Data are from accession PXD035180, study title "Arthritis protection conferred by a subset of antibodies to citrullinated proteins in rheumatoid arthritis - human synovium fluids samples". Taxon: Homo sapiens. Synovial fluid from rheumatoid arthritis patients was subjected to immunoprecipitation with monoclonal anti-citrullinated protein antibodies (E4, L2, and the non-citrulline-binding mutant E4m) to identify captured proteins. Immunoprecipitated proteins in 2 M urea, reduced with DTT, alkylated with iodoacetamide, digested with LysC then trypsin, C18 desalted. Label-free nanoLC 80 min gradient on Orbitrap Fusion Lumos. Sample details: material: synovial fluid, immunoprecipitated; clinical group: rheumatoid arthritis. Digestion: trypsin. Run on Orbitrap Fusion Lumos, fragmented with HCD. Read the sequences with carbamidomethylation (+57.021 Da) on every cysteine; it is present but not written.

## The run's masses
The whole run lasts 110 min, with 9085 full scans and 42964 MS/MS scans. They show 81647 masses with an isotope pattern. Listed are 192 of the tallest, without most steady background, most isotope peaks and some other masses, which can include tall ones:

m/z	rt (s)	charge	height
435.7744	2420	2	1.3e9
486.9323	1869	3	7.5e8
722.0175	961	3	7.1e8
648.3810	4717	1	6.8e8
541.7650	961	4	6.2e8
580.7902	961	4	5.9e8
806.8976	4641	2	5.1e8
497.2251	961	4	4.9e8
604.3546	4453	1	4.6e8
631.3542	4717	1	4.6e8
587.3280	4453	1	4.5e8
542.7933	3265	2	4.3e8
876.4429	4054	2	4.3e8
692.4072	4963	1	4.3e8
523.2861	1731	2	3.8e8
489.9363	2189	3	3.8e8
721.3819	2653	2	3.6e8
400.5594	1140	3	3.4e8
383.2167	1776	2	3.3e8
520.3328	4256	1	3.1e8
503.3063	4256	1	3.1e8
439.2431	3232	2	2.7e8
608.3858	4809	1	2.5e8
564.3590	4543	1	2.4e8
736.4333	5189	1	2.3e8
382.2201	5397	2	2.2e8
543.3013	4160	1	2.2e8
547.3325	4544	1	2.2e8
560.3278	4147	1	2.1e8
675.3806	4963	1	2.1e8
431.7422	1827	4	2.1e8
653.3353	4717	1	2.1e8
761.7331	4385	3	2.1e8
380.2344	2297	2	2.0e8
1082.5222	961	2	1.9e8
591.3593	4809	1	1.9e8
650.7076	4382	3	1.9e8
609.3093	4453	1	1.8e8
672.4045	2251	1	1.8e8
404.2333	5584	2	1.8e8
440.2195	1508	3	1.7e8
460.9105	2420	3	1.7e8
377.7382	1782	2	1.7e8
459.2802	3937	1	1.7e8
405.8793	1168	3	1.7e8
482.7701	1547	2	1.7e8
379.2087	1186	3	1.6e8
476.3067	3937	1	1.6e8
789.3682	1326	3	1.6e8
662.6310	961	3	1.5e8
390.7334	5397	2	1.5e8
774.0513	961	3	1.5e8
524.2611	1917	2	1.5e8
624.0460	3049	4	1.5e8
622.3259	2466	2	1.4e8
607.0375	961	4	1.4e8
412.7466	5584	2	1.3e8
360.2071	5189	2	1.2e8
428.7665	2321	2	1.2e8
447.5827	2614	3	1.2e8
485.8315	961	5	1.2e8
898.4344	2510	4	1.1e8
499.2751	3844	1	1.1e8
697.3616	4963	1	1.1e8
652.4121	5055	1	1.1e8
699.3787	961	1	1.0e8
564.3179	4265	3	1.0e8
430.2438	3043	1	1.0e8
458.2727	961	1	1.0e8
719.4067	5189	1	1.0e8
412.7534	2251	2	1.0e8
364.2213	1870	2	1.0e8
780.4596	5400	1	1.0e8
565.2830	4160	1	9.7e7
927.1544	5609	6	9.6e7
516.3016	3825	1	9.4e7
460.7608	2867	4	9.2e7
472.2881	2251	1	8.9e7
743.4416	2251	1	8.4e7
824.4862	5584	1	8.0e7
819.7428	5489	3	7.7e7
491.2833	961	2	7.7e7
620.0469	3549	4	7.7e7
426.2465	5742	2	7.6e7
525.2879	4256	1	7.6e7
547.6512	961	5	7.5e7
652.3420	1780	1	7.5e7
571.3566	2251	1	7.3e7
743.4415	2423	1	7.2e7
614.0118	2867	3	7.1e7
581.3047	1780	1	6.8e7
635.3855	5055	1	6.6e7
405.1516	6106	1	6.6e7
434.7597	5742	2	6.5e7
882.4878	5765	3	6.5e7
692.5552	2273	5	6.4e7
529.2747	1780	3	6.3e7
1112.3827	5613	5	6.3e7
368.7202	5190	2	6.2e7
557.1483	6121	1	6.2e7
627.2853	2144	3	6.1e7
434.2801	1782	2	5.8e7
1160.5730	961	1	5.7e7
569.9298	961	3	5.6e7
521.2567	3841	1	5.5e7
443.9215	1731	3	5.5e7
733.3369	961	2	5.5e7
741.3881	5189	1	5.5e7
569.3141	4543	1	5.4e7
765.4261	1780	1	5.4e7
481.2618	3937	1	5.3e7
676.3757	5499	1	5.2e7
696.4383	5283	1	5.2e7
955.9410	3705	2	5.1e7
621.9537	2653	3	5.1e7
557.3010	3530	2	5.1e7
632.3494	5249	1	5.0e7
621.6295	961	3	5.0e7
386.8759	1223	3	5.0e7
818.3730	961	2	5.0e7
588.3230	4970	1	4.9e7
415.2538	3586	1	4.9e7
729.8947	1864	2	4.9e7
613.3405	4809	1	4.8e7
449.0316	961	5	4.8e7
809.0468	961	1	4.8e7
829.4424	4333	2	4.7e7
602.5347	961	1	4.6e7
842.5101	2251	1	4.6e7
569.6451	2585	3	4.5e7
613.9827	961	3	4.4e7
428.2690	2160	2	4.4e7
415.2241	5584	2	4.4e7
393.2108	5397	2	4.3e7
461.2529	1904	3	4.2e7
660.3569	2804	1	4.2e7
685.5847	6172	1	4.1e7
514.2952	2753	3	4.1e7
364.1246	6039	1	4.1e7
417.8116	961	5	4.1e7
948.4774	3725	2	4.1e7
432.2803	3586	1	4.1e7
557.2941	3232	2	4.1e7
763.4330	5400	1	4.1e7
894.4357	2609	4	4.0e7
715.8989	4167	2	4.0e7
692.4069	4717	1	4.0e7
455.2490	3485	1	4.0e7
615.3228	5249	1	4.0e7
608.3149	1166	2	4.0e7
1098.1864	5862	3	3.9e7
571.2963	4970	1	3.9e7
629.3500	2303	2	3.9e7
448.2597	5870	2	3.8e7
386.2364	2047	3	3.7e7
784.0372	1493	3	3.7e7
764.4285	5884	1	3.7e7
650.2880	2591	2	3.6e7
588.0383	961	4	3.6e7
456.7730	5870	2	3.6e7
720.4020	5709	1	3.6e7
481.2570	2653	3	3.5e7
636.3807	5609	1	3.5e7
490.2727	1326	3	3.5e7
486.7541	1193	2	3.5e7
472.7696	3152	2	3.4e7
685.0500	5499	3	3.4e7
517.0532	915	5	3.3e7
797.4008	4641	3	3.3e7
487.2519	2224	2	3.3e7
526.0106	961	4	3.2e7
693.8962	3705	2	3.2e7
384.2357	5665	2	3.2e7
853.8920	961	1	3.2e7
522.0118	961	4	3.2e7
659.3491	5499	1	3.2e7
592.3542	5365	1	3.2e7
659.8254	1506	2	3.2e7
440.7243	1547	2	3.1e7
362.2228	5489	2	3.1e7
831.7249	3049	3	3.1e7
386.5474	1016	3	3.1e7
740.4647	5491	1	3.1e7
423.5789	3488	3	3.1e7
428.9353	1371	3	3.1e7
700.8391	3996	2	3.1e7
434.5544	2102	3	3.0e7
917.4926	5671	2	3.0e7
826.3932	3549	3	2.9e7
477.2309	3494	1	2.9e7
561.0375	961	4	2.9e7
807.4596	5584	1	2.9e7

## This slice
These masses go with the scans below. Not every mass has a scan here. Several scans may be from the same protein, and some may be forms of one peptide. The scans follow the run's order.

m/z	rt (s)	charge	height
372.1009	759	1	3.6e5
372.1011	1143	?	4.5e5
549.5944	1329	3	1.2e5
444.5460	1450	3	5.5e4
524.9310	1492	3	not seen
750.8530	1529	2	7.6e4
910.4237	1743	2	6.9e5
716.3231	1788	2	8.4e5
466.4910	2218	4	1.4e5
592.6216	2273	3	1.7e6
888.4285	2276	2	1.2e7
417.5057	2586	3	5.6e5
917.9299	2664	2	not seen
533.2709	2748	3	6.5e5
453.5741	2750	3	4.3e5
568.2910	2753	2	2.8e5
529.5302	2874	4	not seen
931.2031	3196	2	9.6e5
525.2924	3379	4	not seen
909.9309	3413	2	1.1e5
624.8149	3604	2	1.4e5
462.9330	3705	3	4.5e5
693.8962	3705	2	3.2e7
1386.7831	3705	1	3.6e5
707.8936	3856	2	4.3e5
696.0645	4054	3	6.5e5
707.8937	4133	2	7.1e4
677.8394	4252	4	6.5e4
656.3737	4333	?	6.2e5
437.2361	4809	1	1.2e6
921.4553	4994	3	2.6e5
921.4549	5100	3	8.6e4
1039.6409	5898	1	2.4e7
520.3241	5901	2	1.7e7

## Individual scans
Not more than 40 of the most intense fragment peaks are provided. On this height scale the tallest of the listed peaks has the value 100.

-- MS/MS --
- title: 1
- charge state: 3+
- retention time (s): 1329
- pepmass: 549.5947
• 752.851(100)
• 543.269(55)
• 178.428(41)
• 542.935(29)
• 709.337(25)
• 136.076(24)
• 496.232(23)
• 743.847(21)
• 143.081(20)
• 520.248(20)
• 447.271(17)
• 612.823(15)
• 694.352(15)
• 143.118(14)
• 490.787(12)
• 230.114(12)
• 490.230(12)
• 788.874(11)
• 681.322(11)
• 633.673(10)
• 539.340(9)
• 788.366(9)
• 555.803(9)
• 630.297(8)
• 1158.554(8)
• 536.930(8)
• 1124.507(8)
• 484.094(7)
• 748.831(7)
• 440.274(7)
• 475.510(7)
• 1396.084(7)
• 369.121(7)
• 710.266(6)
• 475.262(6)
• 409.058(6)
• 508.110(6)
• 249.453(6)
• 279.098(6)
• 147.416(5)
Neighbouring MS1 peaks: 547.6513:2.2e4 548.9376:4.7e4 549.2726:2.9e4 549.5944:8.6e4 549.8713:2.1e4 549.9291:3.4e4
Best candidate: AASGTTGTYQEW(+3.99)KDK
Est. probability: 0.35
Interpreted peaks: y9 at 1158.55, y10 2+ at 630.30, y12 2+ at 709.34, y13 2+ at 752.85, y14 2+ at 788.37, b2 at 143.08, b3 at 230.11, y13-H2O 2+ at 743.85, immonium Y at 136.08, y14 2+ isotope at 788.87

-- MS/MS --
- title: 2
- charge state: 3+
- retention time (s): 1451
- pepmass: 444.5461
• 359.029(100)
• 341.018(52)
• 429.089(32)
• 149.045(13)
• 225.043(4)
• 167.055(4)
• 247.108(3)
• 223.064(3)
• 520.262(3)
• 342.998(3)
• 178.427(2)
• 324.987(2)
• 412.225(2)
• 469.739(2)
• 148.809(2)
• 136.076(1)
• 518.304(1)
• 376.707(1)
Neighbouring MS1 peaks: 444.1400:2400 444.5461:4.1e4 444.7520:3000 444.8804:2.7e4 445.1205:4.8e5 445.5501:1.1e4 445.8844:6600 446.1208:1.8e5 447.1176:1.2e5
Best candidate: EYTDASFTNRK
Est. probability: 0.90
Interpreted peaks: y4 at 518.30, y6 2+ at 376.71, y7 2+ at 412.23, y8 2+ at 469.74, y9 2+ at 520.26, immonium Y at 136.08

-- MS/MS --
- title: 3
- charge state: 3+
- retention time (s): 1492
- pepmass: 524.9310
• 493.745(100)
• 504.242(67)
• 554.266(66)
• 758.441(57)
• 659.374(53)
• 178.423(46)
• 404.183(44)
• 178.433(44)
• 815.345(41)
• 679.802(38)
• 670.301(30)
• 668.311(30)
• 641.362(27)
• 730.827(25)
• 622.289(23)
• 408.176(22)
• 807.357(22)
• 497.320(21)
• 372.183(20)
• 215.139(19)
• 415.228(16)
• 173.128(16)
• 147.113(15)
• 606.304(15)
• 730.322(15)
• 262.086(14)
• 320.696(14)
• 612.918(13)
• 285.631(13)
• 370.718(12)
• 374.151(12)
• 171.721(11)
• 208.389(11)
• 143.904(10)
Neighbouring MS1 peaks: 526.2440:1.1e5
Best candidate: KLQSTTVM(+15.99)NPYM(+15.99)K
Est. probability: 0.90
Interpreted peaks: y1 at 147.11, y4 at 554.27, y5 at 668.31, y6 at 815.35, y6 2+ at 408.18, b6 at 659.37, b7 at 758.44, b6-H2O at 641.36, b7-H2O 2+ at 370.72

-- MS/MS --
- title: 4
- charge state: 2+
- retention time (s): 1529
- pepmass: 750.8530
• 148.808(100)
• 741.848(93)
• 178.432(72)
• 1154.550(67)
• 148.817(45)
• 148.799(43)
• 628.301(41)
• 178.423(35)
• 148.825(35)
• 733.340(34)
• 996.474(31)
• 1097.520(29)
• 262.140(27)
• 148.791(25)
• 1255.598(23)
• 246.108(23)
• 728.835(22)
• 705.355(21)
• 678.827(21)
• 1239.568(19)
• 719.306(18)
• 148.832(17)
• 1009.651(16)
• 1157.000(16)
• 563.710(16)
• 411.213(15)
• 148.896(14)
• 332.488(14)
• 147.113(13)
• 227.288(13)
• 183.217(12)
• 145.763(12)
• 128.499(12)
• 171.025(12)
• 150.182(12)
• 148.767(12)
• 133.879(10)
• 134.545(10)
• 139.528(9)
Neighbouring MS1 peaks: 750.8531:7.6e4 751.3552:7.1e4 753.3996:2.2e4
Best candidate: SGTTGTYQEWKDK
Est. probability: 0.99
Interpreted peaks: y1 at 147.11, y2 at 262.14, y5 at 705.36, y7 at 996.47, y8 at 1097.52, y9 at 1154.55, y10 at 1255.60, y10 2+ at 628.30, y11 2+ at 678.83, b3 at 246.11, b11 at 1239.57, parent-H2O 2+ at 741.85

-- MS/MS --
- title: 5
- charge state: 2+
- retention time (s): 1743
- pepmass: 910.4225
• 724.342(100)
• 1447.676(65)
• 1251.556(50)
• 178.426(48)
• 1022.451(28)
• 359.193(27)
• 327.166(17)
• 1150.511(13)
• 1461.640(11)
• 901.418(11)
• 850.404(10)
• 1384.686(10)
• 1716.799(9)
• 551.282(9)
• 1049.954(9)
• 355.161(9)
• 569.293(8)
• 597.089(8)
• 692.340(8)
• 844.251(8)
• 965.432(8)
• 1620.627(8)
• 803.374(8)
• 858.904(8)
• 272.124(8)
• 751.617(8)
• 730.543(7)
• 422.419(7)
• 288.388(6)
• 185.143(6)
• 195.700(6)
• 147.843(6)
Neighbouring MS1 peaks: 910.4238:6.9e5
Best candidate: VDGTPVTQGM(+15.99)ETTQPS(+27.99)K
Est. probability: 0.85
Interpreted peaks: y3 at 359.19, y8 at 965.43, y9 at 1022.45, y10 at 1150.51, y11 at 1251.56, y13 at 1447.68, y13 2+ at 724.34, y15 2+ at 803.37, b3 at 272.12, b6 at 569.29, b14 at 1461.64, y13-CH4SO 2+ at 692.34, b4-H2O at 355.16, b6-H2O at 551.28, parent-H2O 2+ at 901.42, int TQP at 327.17

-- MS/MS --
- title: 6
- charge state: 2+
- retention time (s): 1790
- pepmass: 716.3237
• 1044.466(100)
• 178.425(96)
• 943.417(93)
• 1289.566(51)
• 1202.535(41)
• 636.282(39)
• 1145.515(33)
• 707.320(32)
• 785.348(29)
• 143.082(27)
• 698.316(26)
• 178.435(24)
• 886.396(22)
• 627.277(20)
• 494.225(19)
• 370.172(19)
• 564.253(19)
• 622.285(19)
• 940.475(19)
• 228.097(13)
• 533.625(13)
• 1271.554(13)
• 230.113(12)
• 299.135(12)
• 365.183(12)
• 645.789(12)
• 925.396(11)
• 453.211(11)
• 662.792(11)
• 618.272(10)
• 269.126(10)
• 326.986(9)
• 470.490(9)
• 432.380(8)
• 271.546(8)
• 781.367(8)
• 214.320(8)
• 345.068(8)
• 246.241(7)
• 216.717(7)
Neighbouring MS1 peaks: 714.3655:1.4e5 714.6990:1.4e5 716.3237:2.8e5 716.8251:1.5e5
Best candidate: AASGTTGTYQEW(+31.99)K
Est. probability: 0.90
Interpreted peaks: y2 at 365.18, y3 at 494.23, y4 at 622.29, y5 at 785.35, y6 at 886.40, y7 at 943.42, y8 at 1044.47, y9 at 1145.52, y10 at 1202.54, y11 at 1289.57, b2 at 143.08, b3 at 230.11, y9-H2O 2+ at 564.25, y11-H2O at 1271.55, y11-H2O 2+ at 636.28, b4-H2O at 269.13, b5-H2O at 370.17, parent-H2O 2+ at 707.32

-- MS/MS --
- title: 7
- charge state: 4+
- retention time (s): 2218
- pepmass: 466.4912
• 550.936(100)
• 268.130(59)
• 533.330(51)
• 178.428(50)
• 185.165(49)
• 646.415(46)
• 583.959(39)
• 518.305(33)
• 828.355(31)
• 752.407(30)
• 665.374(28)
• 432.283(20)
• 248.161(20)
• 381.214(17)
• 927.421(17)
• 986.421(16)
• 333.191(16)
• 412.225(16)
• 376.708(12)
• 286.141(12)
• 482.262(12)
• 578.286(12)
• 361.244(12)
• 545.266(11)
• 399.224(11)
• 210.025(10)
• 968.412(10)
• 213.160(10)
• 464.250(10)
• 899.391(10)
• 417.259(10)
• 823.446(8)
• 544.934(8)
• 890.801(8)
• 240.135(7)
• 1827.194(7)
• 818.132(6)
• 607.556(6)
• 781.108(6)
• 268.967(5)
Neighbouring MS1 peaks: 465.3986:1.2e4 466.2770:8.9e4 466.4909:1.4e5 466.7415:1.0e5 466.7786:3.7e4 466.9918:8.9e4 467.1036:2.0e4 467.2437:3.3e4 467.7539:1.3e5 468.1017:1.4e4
Compared with scan 2, this peptide measures about 531.32 Da heavier. Recurring here: that scan's y4, y6 2+ and y7 2+.
Best candidate: LVYREYTDASFTNRK
Est. probability: 0.99
Interpreted peaks: y3 at 417.26, y4 at 518.31, y5 at 665.37, y5 2+ at 333.19, y6 at 752.41, y6 2+ at 376.71, y7 at 823.45, y7 2+ at 412.23, y13 3+ at 550.94, y14 3+ at 583.96, b2 at 213.16, a2 at 185.17

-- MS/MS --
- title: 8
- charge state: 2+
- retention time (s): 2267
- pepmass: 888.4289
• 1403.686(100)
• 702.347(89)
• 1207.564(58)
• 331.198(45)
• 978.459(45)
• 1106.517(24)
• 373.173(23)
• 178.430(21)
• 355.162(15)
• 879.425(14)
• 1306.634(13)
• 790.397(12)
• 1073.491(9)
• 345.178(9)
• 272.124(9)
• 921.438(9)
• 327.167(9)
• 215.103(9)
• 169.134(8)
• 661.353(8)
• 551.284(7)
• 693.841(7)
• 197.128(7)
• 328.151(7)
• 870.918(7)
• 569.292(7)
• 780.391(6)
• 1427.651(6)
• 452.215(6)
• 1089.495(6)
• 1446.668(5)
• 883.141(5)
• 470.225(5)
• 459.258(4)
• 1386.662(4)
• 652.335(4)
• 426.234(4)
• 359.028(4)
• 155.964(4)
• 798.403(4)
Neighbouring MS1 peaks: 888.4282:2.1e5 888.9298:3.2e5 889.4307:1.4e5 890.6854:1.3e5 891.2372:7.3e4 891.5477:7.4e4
Against scan 5, this peptide measures about 43.99 Da lighter. The peaks in common include scan 5's b3 and b6. Shifted by that mass: scan 5's y8 to 921.44, y9 to 978.46, y10 to 1106.52, y11 to 1207.56, y13 to 1403.69.
Best candidate: VDGTPVTQGMETTQPSK
Est. probability: 0.99
Interpreted peaks: y3 at 331.20, y4 at 459.26, y6 at 661.35, y7 at 790.40, y8 at 921.44, y9 at 978.46, y10 at 1106.52, y11 at 1207.56, y12 at 1306.63, y13 at 1403.69, y13 2+ at 702.35, b2 at 215.10, b3 at 272.12, b4 at 373.17, b5 at 470.23, b6 at 569.29, b8 at 798.40, y10-NH3 at 1089.50, y13-NH3 at 1386.66, b4-H2O at 355.16, b5-H2O at 452.22, b6-H2O at 551.28, b7-H2O at 652.34, b8-H2O at 780.39, b14-H2O at 1427.65, a4 at 345.18, parent-H2O 2+ at 879.43, int PV-CO at 169.13, int PV at 197.13, int TQP at 327.17, int PVTQ at 426.23

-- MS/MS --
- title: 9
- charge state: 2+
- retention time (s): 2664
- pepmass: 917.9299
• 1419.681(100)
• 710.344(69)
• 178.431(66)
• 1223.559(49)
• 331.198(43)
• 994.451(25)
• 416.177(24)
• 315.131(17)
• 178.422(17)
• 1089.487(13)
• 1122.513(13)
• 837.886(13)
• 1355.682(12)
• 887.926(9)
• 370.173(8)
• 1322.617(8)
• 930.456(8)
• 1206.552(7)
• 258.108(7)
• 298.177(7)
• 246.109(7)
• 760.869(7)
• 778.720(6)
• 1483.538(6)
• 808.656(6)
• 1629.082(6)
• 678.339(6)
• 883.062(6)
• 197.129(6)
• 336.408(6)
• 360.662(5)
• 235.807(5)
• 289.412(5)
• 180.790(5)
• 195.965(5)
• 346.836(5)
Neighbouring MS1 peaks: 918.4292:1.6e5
Best candidate: (+43.01)-VDGTPVTQGM(+15.99)ETTQPSK
Est. probability: 0.85
Interpreted peaks: y3 at 331.20, y9 at 994.45, y10 at 1122.51, y11 at 1223.56, y12 at 1322.62, y13 at 1419.68, y13 2+ at 710.34, y14 2+ at 760.87, b2 at 258.11, b3 at 315.13, b4 at 416.18, y9-CH4SO at 930.46, y13-CH4SO at 1355.68, y16-H2O 2+ at 837.89, int PV at 197.13, int TPV at 298.18

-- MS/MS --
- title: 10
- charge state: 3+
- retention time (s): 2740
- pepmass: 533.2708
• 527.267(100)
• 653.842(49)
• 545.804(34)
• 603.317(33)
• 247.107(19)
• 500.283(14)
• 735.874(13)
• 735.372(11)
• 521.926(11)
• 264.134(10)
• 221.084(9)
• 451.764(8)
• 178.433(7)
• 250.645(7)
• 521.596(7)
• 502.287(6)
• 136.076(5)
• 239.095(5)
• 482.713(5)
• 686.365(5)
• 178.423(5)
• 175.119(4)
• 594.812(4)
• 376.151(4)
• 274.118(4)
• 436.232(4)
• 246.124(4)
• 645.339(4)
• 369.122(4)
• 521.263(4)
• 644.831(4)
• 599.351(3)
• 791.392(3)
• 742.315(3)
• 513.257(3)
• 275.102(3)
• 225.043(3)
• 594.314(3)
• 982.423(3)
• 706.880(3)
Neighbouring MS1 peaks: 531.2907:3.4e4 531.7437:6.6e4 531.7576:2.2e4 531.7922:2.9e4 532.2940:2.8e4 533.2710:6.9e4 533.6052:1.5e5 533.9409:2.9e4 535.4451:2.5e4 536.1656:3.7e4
Best candidate: QYTDSTFRVPVER
Est. probability: 0.99
Interpreted peaks: y1 at 175.12, y4 at 500.28, y4 2+ at 250.65, y5 at 599.35, y7 2+ at 451.76, y8 2+ at 502.29, y9 2+ at 545.80, y10 2+ at 603.32, y11 2+ at 653.84, y11 3+ at 436.23, y12 2+ at 735.37, y10-H2O 2+ at 594.31, y11-H2O 2+ at 644.83, b2-H2O at 274.12, b2-NH3 at 275.10, b3-NH3 at 376.15, b8-NH3 at 982.42, a2 at 264.13, parent-H2O 3+ at 527.27, immonium Y at 136.08, y11-H2O 2+ isotope at 645.34, y12 2+ isotope at 735.87

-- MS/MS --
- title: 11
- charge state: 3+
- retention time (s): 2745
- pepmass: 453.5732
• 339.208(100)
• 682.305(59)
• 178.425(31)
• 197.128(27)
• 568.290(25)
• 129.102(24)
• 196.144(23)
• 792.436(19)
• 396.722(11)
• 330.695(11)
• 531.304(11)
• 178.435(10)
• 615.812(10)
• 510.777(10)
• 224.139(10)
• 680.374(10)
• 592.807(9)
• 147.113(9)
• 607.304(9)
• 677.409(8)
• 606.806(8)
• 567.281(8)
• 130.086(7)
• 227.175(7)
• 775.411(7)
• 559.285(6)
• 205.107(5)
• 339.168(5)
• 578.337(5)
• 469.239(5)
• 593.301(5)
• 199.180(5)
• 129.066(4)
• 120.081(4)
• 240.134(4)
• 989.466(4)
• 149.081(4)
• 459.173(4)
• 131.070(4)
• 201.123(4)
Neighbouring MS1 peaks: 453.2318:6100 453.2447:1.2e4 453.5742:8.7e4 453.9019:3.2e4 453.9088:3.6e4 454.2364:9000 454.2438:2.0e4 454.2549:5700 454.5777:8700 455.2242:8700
Best candidate: QID(-18.01)DIDVRFQK
Est. probability: 0.75
Lower-ranked matches: QIDD(-18.01)IDVRFQK (0.05)
Interpreted peaks, taking the likeliest candidate: y1 at 147.11, y4 at 578.34, y5 at 677.41, y5 2+ at 339.21, y6 at 792.44, y6 2+ at 396.72, y8 2+ at 510.78, y9 2+ at 559.29, b3 at 339.17, b5 at 567.28, b6 at 682.31, b8 2+ at 469.24, b10 2+ at 606.81, y1-H2O at 129.10, y1-NH3 at 130.09, y5-NH3 2+ at 330.70, y6-NH3 at 775.41, b2-H2O at 224.14, int VRFQ at 531.30, immonium F at 120.08, b10 2+ isotope at 607.30

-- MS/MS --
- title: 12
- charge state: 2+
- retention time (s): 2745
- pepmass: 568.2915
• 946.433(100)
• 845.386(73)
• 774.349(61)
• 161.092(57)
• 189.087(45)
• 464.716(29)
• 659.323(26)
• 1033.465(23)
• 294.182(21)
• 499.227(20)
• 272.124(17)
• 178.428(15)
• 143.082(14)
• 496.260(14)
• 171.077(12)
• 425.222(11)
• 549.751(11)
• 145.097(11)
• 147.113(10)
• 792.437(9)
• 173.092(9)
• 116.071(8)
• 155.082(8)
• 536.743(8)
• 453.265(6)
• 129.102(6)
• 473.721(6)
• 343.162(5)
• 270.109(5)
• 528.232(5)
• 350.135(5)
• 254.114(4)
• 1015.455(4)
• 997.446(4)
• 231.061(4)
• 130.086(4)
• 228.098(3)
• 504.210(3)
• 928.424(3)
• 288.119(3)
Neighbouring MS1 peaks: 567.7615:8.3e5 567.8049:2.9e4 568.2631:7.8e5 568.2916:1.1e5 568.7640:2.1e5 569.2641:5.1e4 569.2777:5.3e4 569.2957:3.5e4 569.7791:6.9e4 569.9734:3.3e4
Best candidate: DDIDVRFQK
Est. probability: 0.50
Interpreted peaks: y1 at 147.11, y6 at 792.44, y7 2+ at 453.27, b2 at 231.06, y1-H2O at 129.10, y1-NH3 at 130.09

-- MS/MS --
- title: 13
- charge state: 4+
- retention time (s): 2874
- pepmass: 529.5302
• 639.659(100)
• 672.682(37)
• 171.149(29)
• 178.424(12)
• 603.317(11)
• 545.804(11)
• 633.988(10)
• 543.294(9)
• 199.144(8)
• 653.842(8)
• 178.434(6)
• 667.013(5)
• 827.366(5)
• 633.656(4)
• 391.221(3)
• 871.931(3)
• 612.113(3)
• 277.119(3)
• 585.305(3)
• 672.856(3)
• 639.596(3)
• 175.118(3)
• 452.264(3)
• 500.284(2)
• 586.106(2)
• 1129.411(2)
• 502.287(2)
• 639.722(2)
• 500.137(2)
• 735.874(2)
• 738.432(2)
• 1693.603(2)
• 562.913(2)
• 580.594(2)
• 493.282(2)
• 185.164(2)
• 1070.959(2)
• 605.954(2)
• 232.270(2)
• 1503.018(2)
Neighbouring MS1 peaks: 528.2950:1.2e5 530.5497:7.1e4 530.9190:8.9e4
Relative to scan 10, this peptide measures about 517.30 Da heavier. Shared peaks include scan 10's y1, y4, y8 2+, y9 2+, y10 2+ and y11 2+.
Best candidate: VVYRQYTDSTFRVPVER
Est. probability: 0.99
Interpreted peaks: y1 at 175.12, y4 at 500.28, y8 2+ at 502.29, y9 2+ at 545.80, y10 2+ at 603.32, y11 2+ at 653.84, y14 3+ at 585.31, y15 3+ at 639.66, y16 3+ at 672.68, b2 at 199.14, y6-NH3 at 738.43, y8-H2O 2+ at 493.28, a2 at 171.15

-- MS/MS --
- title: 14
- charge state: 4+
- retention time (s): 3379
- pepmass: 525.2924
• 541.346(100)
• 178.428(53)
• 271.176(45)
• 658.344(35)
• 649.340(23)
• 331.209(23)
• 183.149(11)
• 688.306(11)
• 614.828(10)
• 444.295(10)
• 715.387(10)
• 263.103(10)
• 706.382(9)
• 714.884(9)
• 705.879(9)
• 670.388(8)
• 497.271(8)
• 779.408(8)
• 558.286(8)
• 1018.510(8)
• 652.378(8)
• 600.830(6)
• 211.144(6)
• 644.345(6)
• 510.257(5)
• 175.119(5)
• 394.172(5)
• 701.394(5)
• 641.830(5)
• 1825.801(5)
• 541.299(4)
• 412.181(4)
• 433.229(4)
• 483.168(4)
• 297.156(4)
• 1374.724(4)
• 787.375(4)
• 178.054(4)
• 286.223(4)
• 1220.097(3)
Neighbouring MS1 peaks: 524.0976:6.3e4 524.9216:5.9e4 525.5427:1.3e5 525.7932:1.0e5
Best candidate: VTFHNKGAYPLSIEPIGVR
Est. probability: 0.99
Interpreted peaks: y1 at 175.12, y3 at 331.21, y4 at 444.30, y5 at 541.35, y5 2+ at 271.18, y6 at 670.39, b9 at 1018.51, b10 2+ at 558.29, b11 2+ at 614.83, b12 2+ at 658.34, b13 2+ at 714.88, b14 2+ at 779.41, y6-H2O at 652.38, b12-H2O 2+ at 649.34, b13-H2O 2+ at 705.88, int PL-CO at 183.15, int PL at 211.14, b13-H2O 2+ isotope at 706.38, b13 2+ isotope at 715.39

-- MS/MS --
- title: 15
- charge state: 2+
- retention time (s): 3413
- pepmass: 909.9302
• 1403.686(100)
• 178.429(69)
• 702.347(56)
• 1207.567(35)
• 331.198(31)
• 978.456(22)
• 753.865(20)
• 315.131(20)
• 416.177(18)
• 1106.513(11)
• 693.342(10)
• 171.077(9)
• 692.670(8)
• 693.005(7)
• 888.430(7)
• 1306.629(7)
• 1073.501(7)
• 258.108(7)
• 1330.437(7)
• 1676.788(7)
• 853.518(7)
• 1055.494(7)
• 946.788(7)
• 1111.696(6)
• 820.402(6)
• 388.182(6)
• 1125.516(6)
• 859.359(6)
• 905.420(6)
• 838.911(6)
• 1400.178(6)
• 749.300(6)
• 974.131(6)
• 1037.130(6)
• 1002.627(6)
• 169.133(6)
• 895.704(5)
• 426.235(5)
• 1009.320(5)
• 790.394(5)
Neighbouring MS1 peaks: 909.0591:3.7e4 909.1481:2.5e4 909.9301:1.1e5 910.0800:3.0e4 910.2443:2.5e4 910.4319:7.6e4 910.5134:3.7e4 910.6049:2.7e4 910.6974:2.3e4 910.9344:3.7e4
Relative to scan 9, this peptide measures about 16.00 Da lighter. Recurring here: that scan's b2, b3, b4 and y3. Moved by the same mass: scan 9's y9 to 978.46, y10 to 1106.51, y11 to 1207.57, y12 to 1306.63, y13 to 1403.69.
Best candidate: (+43.01)-VDGTPVTQGMETTQPSK
Est. probability: 0.85
Interpreted peaks: y3 at 331.20, y7 at 790.39, y9 at 978.46, y10 at 1106.51, y11 at 1207.57, y12 at 1306.63, y13 at 1403.69, y13 2+ at 702.35, y16 at 1676.79, b2 at 258.11, b3 at 315.13, b4 at 416.18, y13-H2O 2+ at 693.34, a4 at 388.18, int PVTQ at 426.24

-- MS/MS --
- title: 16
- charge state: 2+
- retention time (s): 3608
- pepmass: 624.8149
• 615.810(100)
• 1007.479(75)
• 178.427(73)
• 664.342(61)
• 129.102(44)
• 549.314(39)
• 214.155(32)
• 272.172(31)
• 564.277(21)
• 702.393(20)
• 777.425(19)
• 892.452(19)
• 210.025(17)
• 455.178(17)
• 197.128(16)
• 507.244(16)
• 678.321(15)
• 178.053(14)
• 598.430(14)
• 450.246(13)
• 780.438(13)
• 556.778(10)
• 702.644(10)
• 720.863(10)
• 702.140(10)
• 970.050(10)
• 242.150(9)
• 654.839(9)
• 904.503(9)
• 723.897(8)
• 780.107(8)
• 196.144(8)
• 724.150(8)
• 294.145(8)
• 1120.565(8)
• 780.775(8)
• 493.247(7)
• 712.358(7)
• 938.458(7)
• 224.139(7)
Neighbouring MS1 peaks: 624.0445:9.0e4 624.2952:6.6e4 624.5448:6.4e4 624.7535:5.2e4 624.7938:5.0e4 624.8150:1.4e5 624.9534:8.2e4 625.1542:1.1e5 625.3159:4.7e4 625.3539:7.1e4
Best candidate: QIDDIDVRFQ
Est. probability: 0.99
Interpreted peaks: y2 at 294.15, y3 at 450.25, y4 at 549.31, y5 at 664.34, y6 at 777.43, y7 at 892.45, y8 at 1007.48, y9 at 1120.57, b2 at 242.15, b2-H2O at 224.14, b4-NH3 at 455.18, b8-NH3 at 938.46, a2 at 214.16, parent-H2O 2+ at 615.81

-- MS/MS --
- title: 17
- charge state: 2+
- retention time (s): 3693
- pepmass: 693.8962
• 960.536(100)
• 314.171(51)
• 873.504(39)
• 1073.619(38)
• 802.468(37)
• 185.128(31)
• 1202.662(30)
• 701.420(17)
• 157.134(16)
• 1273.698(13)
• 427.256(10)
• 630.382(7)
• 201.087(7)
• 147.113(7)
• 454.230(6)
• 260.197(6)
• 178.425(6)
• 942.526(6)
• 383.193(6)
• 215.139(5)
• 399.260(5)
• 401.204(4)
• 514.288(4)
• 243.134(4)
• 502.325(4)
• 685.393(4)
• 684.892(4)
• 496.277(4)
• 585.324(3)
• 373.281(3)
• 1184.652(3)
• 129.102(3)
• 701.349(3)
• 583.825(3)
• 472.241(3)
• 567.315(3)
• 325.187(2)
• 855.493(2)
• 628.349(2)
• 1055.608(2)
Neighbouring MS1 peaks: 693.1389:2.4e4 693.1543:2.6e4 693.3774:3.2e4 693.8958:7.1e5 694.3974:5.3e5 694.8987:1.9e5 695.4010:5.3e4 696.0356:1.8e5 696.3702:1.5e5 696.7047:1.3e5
Best candidate: IAELSATAQEIIK
Est. probability: 0.99
Interpreted peaks: y1 at 147.11, y2 at 260.20, y3 at 373.28, y4 at 502.33, y5 at 630.38, y6 at 701.42, y7 at 802.47, y8 at 873.50, y9 at 960.54, y10 at 1073.62, y11 at 1202.66, y12 at 1273.70, b2 at 185.13, b3 at 314.17, b4 at 427.26, b5 at 514.29, b6 at 585.32, y1-H2O at 129.10, y8-H2O at 855.49, y9-H2O at 942.53, y10-H2O at 1055.61, y11-H2O at 1184.65, y12-H2O 2+ at 628.35, b5-H2O at 496.28, b6-H2O at 567.32, a2 at 157.13, a4 at 399.26, parent-H2O 2+ at 684.89, int AE at 201.09, int EL-CO at 215.14, int EL at 243.13, int AELS at 401.20, parent-H2O 2+ isotope at 685.39

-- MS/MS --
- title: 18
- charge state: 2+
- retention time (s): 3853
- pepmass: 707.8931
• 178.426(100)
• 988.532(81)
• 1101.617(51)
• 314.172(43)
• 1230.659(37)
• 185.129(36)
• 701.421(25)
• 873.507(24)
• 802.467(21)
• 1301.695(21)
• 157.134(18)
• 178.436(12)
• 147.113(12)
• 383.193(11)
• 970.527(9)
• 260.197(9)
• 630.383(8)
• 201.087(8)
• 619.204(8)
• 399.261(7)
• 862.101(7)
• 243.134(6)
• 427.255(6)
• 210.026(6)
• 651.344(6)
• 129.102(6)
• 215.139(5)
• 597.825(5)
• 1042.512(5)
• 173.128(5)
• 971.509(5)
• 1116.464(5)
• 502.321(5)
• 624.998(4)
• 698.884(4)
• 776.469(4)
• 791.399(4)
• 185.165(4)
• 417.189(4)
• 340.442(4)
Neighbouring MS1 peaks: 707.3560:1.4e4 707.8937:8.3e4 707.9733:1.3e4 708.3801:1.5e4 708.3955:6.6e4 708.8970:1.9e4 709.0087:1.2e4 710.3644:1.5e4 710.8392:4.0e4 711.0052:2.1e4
Compared with scan 17, this peptide measures about 27.99 Da heavier. Shared peaks include scan 17's b4, y1, y2, y4, y5, y6, y7 and y8. Shifted by that mass: that scan's y9 to 988.53, y10 to 1101.62, y11 to 1230.66, y12 to 1301.70.
Best candidate: IAELS(+27.99)ATAQEIIK
Est. probability: 0.90
Interpreted peaks: y1 at 147.11, y2 at 260.20, y4 at 502.32, y5 at 630.38, y6 at 701.42, y7 at 802.47, y8 at 873.51, y9 at 988.53, y10 at 1101.62, y11 at 1230.66, y12 at 1301.70, b2 at 185.13, b3 at 314.17, b4 at 427.26, b10 at 1042.51, y1-H2O at 129.10, y9-H2O at 970.53, y9-NH3 at 971.51, a2 at 157.13, a4 at 399.26, parent-H2O 2+ at 698.88, int AE at 201.09, int EL-CO at 215.14, int EL at 243.13

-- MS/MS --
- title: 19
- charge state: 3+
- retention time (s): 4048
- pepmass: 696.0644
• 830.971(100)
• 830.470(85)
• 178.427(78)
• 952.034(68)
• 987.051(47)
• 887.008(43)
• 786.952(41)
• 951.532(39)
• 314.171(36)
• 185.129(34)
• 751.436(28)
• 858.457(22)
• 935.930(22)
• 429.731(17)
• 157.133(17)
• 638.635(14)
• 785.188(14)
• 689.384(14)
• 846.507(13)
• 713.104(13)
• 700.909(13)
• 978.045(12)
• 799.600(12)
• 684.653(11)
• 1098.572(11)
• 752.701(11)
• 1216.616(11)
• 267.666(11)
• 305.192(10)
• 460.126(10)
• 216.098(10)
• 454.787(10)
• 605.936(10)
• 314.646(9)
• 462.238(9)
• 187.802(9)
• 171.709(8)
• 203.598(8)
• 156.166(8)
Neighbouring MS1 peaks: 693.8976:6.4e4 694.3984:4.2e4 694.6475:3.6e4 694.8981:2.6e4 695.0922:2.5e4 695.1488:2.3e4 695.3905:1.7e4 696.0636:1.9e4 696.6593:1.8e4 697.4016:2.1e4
Against scan 17, this peptide measures about 699.39 Da heavier. Shared peaks include that scan's b2 and b3. Moved by the same mass: that scan's y1 to 846.51 (y8 here).
Best candidate: IAELSATAQEIIKSQAIATK
Est. probability: 0.90
Interpreted peaks: y8 at 846.51, y13 2+ at 700.91, y14 2+ at 751.44, y15 2+ at 786.95, y16 2+ at 830.47, y17 2+ at 887.01, y18 2+ at 951.53, y19 2+ at 987.05, b2 at 185.13, b3 at 314.17, y19-H2O 2+ at 978.05, a2 at 157.13, int SQ at 216.10, y16 2+ isotope at 830.97, y18 2+ isotope at 952.03

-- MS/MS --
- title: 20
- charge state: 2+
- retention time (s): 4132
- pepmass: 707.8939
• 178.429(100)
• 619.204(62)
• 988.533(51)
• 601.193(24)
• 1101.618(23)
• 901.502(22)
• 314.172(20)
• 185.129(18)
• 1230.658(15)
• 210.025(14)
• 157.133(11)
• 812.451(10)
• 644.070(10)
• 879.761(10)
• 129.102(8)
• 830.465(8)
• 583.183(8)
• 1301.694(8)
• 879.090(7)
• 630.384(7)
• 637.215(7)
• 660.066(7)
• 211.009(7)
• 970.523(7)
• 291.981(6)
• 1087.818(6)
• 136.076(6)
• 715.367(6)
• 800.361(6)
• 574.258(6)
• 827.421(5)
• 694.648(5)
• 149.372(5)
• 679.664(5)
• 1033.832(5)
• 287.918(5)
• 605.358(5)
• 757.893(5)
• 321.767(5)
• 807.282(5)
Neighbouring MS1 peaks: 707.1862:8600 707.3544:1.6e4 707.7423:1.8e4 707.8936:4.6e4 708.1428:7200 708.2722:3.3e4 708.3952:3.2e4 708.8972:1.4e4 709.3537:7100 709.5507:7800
The same precursor as scan 18, but 5 min later. A modification may sit on another residue here, which would move the fragments between the two sites. Shared peaks include scan 18's b2, b3, y5, y9, y10, y11 and y12.
Best candidate: IAELSAT(+27.99)AQEIIK
Est. probability: 0.85
Interpreted peaks: y5 at 630.38, y7 at 830.47, y8 at 901.50, y9 at 988.53, y10 at 1101.62, y11 at 1230.66, y12 at 1301.69, b2 at 185.13, b3 at 314.17, y1-H2O at 129.10, y7-H2O at 812.45, y9-H2O at 970.52, a2 at 157.13

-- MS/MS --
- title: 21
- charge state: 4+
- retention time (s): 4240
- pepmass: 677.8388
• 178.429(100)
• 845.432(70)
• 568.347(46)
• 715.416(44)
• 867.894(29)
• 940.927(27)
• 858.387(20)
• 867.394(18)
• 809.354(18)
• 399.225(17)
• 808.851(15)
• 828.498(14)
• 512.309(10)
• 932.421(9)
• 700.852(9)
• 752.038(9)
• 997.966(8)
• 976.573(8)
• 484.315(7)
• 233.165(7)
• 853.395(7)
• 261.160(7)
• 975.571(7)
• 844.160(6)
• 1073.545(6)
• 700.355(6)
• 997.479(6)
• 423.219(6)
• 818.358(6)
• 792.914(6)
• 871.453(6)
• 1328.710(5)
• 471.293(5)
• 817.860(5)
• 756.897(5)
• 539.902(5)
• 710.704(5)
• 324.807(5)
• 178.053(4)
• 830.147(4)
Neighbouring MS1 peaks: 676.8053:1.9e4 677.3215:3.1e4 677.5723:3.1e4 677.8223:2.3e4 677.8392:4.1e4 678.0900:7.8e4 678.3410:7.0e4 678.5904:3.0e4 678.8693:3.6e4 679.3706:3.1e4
Best candidate: ECHKCPAPNLEGGPSVFIFPPNIK
Est. probability: 0.90
Interpreted peaks: y4 at 471.29, y5 at 568.35, y6 at 715.42, y7 at 828.50, y8 at 975.57, b15 2+ at 817.86, b16 2+ at 867.39, b17 2+ at 940.93, b18 2+ at 997.48, b15-H2O 2+ at 808.85, b15-NH3 2+ at 809.35, b16-H2O 2+ at 858.39, b17-NH3 2+ at 932.42, b15 2+ isotope at 818.36, b16 2+ isotope at 867.89, y8 isotope at 976.57

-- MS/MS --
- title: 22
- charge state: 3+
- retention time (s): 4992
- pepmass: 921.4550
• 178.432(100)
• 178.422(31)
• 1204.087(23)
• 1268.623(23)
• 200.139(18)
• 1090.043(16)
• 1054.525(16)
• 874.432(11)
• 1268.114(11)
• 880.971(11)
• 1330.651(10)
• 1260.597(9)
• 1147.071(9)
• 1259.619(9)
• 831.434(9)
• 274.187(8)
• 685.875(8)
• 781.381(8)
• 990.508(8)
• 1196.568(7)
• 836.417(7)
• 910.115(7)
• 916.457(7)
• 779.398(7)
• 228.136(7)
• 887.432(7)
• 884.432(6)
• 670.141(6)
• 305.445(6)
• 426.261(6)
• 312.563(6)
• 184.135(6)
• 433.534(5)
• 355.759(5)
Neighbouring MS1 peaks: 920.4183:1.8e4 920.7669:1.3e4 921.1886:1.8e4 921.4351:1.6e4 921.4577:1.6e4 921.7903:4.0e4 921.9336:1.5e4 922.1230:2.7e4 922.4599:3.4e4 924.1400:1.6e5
Best candidate: NLQNNAEW(+31.99)VYQGAIRQIDDIDVR
Est. probability: 0.40
Interpreted peaks: y2 at 274.19, y12 2+ at 685.88, y14 2+ at 831.43, y15 2+ at 880.97, y17 2+ at 1054.53, y18 2+ at 1090.04, y19 2+ at 1147.07, y20 2+ at 1204.09, y21 2+ at 1268.11, b2 at 228.14, a2 at 200.14, y21 2+ isotope at 1268.62

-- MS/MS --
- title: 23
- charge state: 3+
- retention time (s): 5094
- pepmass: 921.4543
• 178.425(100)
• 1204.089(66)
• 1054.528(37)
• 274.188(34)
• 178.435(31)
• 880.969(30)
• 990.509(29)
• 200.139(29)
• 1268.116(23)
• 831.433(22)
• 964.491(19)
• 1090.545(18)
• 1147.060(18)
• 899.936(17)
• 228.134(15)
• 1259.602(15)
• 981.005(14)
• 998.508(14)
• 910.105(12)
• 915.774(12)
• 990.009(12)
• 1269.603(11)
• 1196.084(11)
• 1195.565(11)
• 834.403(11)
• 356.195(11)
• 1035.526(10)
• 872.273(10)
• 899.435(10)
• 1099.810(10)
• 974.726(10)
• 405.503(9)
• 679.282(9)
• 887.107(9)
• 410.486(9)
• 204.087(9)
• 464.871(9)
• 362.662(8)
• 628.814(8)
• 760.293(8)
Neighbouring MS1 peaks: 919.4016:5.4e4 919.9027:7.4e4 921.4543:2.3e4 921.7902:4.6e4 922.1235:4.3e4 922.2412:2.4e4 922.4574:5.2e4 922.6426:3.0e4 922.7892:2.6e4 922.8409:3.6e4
Best candidate: NLQNNAEW(+31.99)VYQGAIRQIDDIDVR
Est. probability: 0.40
Interpreted peaks: y2 at 274.19, y14 2+ at 831.43, y15 2+ at 880.97, y16 2+ at 990.01, y17 2+ at 1054.53, y19 2+ at 1147.06, y20 2+ at 1204.09, y21 2+ at 1268.12, b2 at 228.13, b3 at 356.20, y16-H2O 2+ at 981.01, y20-NH3 2+ at 1195.57, y21-NH3 2+ at 1259.60, a2 at 200.14, parent-NH3 3+ at 915.77

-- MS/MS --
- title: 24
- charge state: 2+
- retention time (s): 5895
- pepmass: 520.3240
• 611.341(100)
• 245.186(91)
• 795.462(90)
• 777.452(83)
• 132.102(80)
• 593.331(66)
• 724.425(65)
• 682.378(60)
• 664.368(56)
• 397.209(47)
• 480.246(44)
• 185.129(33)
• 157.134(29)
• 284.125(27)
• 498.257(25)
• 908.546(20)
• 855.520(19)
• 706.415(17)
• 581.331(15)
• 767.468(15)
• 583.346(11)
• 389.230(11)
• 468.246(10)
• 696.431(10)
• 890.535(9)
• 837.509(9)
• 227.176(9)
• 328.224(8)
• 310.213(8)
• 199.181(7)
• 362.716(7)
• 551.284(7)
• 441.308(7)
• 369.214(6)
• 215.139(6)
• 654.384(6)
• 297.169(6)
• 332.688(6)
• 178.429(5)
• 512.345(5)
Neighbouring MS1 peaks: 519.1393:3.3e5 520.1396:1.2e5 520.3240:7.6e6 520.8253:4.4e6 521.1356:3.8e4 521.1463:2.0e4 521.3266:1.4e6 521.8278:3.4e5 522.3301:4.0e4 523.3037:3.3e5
Best candidate: LAPGELTIIL
Est. probability: 0.99
Interpreted peaks: y1 at 132.10, y2 at 245.19, y8 at 855.52, b2 at 185.13, b5 at 468.25, b6 at 581.33, b7 at 682.38, b8 at 795.46, b9 at 908.55, y2-H2O at 227.18, y4-H2O at 441.31, y8-H2O at 837.51, b7-H2O at 664.37, b8-H2O at 777.45, b9-H2O at 890.54, a2 at 157.13, a7 at 654.38, a8 at 767.47, int LT at 215.14, int PGE at 284.13, int LTI-H2O at 310.21, int LTI at 328.22, int PGEL at 397.21, int PGELT at 498.26, int PGELTI at 611.34

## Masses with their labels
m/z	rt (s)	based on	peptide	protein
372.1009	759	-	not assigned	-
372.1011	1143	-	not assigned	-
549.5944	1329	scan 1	AASGTTGTYQEW(+3.99)KDK (only a guess)	APOB, if the peptide is right
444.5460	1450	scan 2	EYTDASFTNRK	CP
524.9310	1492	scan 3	KLQSTTVM(+15.99)NPYM(+15.99)K	APOB
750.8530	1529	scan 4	SGTTGTYQEWKDK	APOB
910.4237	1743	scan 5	VDGTPVTQGM(+15.99)ETTQPS(+27.99)K	-
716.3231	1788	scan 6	AASGTTGTYQEW(+31.99)K	APOB
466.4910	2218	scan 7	LVYREYTDASFTNRK	CP
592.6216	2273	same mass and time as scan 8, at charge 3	VDGTPVTQGMETTQPSK	-
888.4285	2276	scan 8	VDGTPVTQGMETTQPSK	-
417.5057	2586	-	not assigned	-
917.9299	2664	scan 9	(+43.01)-VDGTPVTQGM(+15.99)ETTQPSK	-
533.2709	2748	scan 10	QYTDSTFRVPVER	CP
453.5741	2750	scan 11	QID(-18.01)DIDVRFQK (uncertain)	APOB, if the peptide is right
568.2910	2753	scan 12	DDIDVRFQK (only a guess)	APOB, if the peptide is right
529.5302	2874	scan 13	VVYRQYTDSTFRVPVER	CP
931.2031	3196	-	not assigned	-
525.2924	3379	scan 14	VTFHNKGAYPLSIEPIGVR	CP
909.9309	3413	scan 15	(+43.01)-VDGTPVTQGMETTQPSK	-
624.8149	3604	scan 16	QIDDIDVRFQ	APOB
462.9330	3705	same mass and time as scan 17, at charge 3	IAELSATAQEIIK	APOB
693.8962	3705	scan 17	IAELSATAQEIIK	APOB
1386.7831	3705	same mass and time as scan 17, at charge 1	IAELSATAQEIIK	APOB
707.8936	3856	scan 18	IAELS(+27.99)ATAQEIIK	APOB
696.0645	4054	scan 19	IAELSATAQEIIKSQAIATK	APOB
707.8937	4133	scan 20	IAELSAT(+27.99)AQEIIK	APOB
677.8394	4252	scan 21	ECHKCPAPNLEGGPSVFIFPPNIK	-
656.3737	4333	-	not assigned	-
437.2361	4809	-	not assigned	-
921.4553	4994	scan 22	NLQNNAEW(+31.99)VYQGAIRQIDDIDVR (only a guess)	APOB, if the peptide is right
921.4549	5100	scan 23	NLQNNAEW(+31.99)VYQGAIRQIDDIDVR (only a guess)	APOB, if the peptide is right
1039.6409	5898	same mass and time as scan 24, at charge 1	LAPGELTIIL	APOB
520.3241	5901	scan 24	LAPGELTIIL	APOB

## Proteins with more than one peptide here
- Scans 2, 7, 10, 13 and 14: 5 peptides of Ceruloplasmin (CP, P00450). These scans cover residues 423-437, 463-481 and 782-798 of its 1065 residues.
- Scans 3, 4, 6, 16, 17, 18, 19, 20 and 24: 7 peptides of Apolipoprotein B-100 (APOB, P04114). These scans cover residues 4122-4131, 4133-4147, 4466-4485 and 4541-4563 of its 4563 residues. Scans 1, 11, 12, 22 and 23 may belong here too.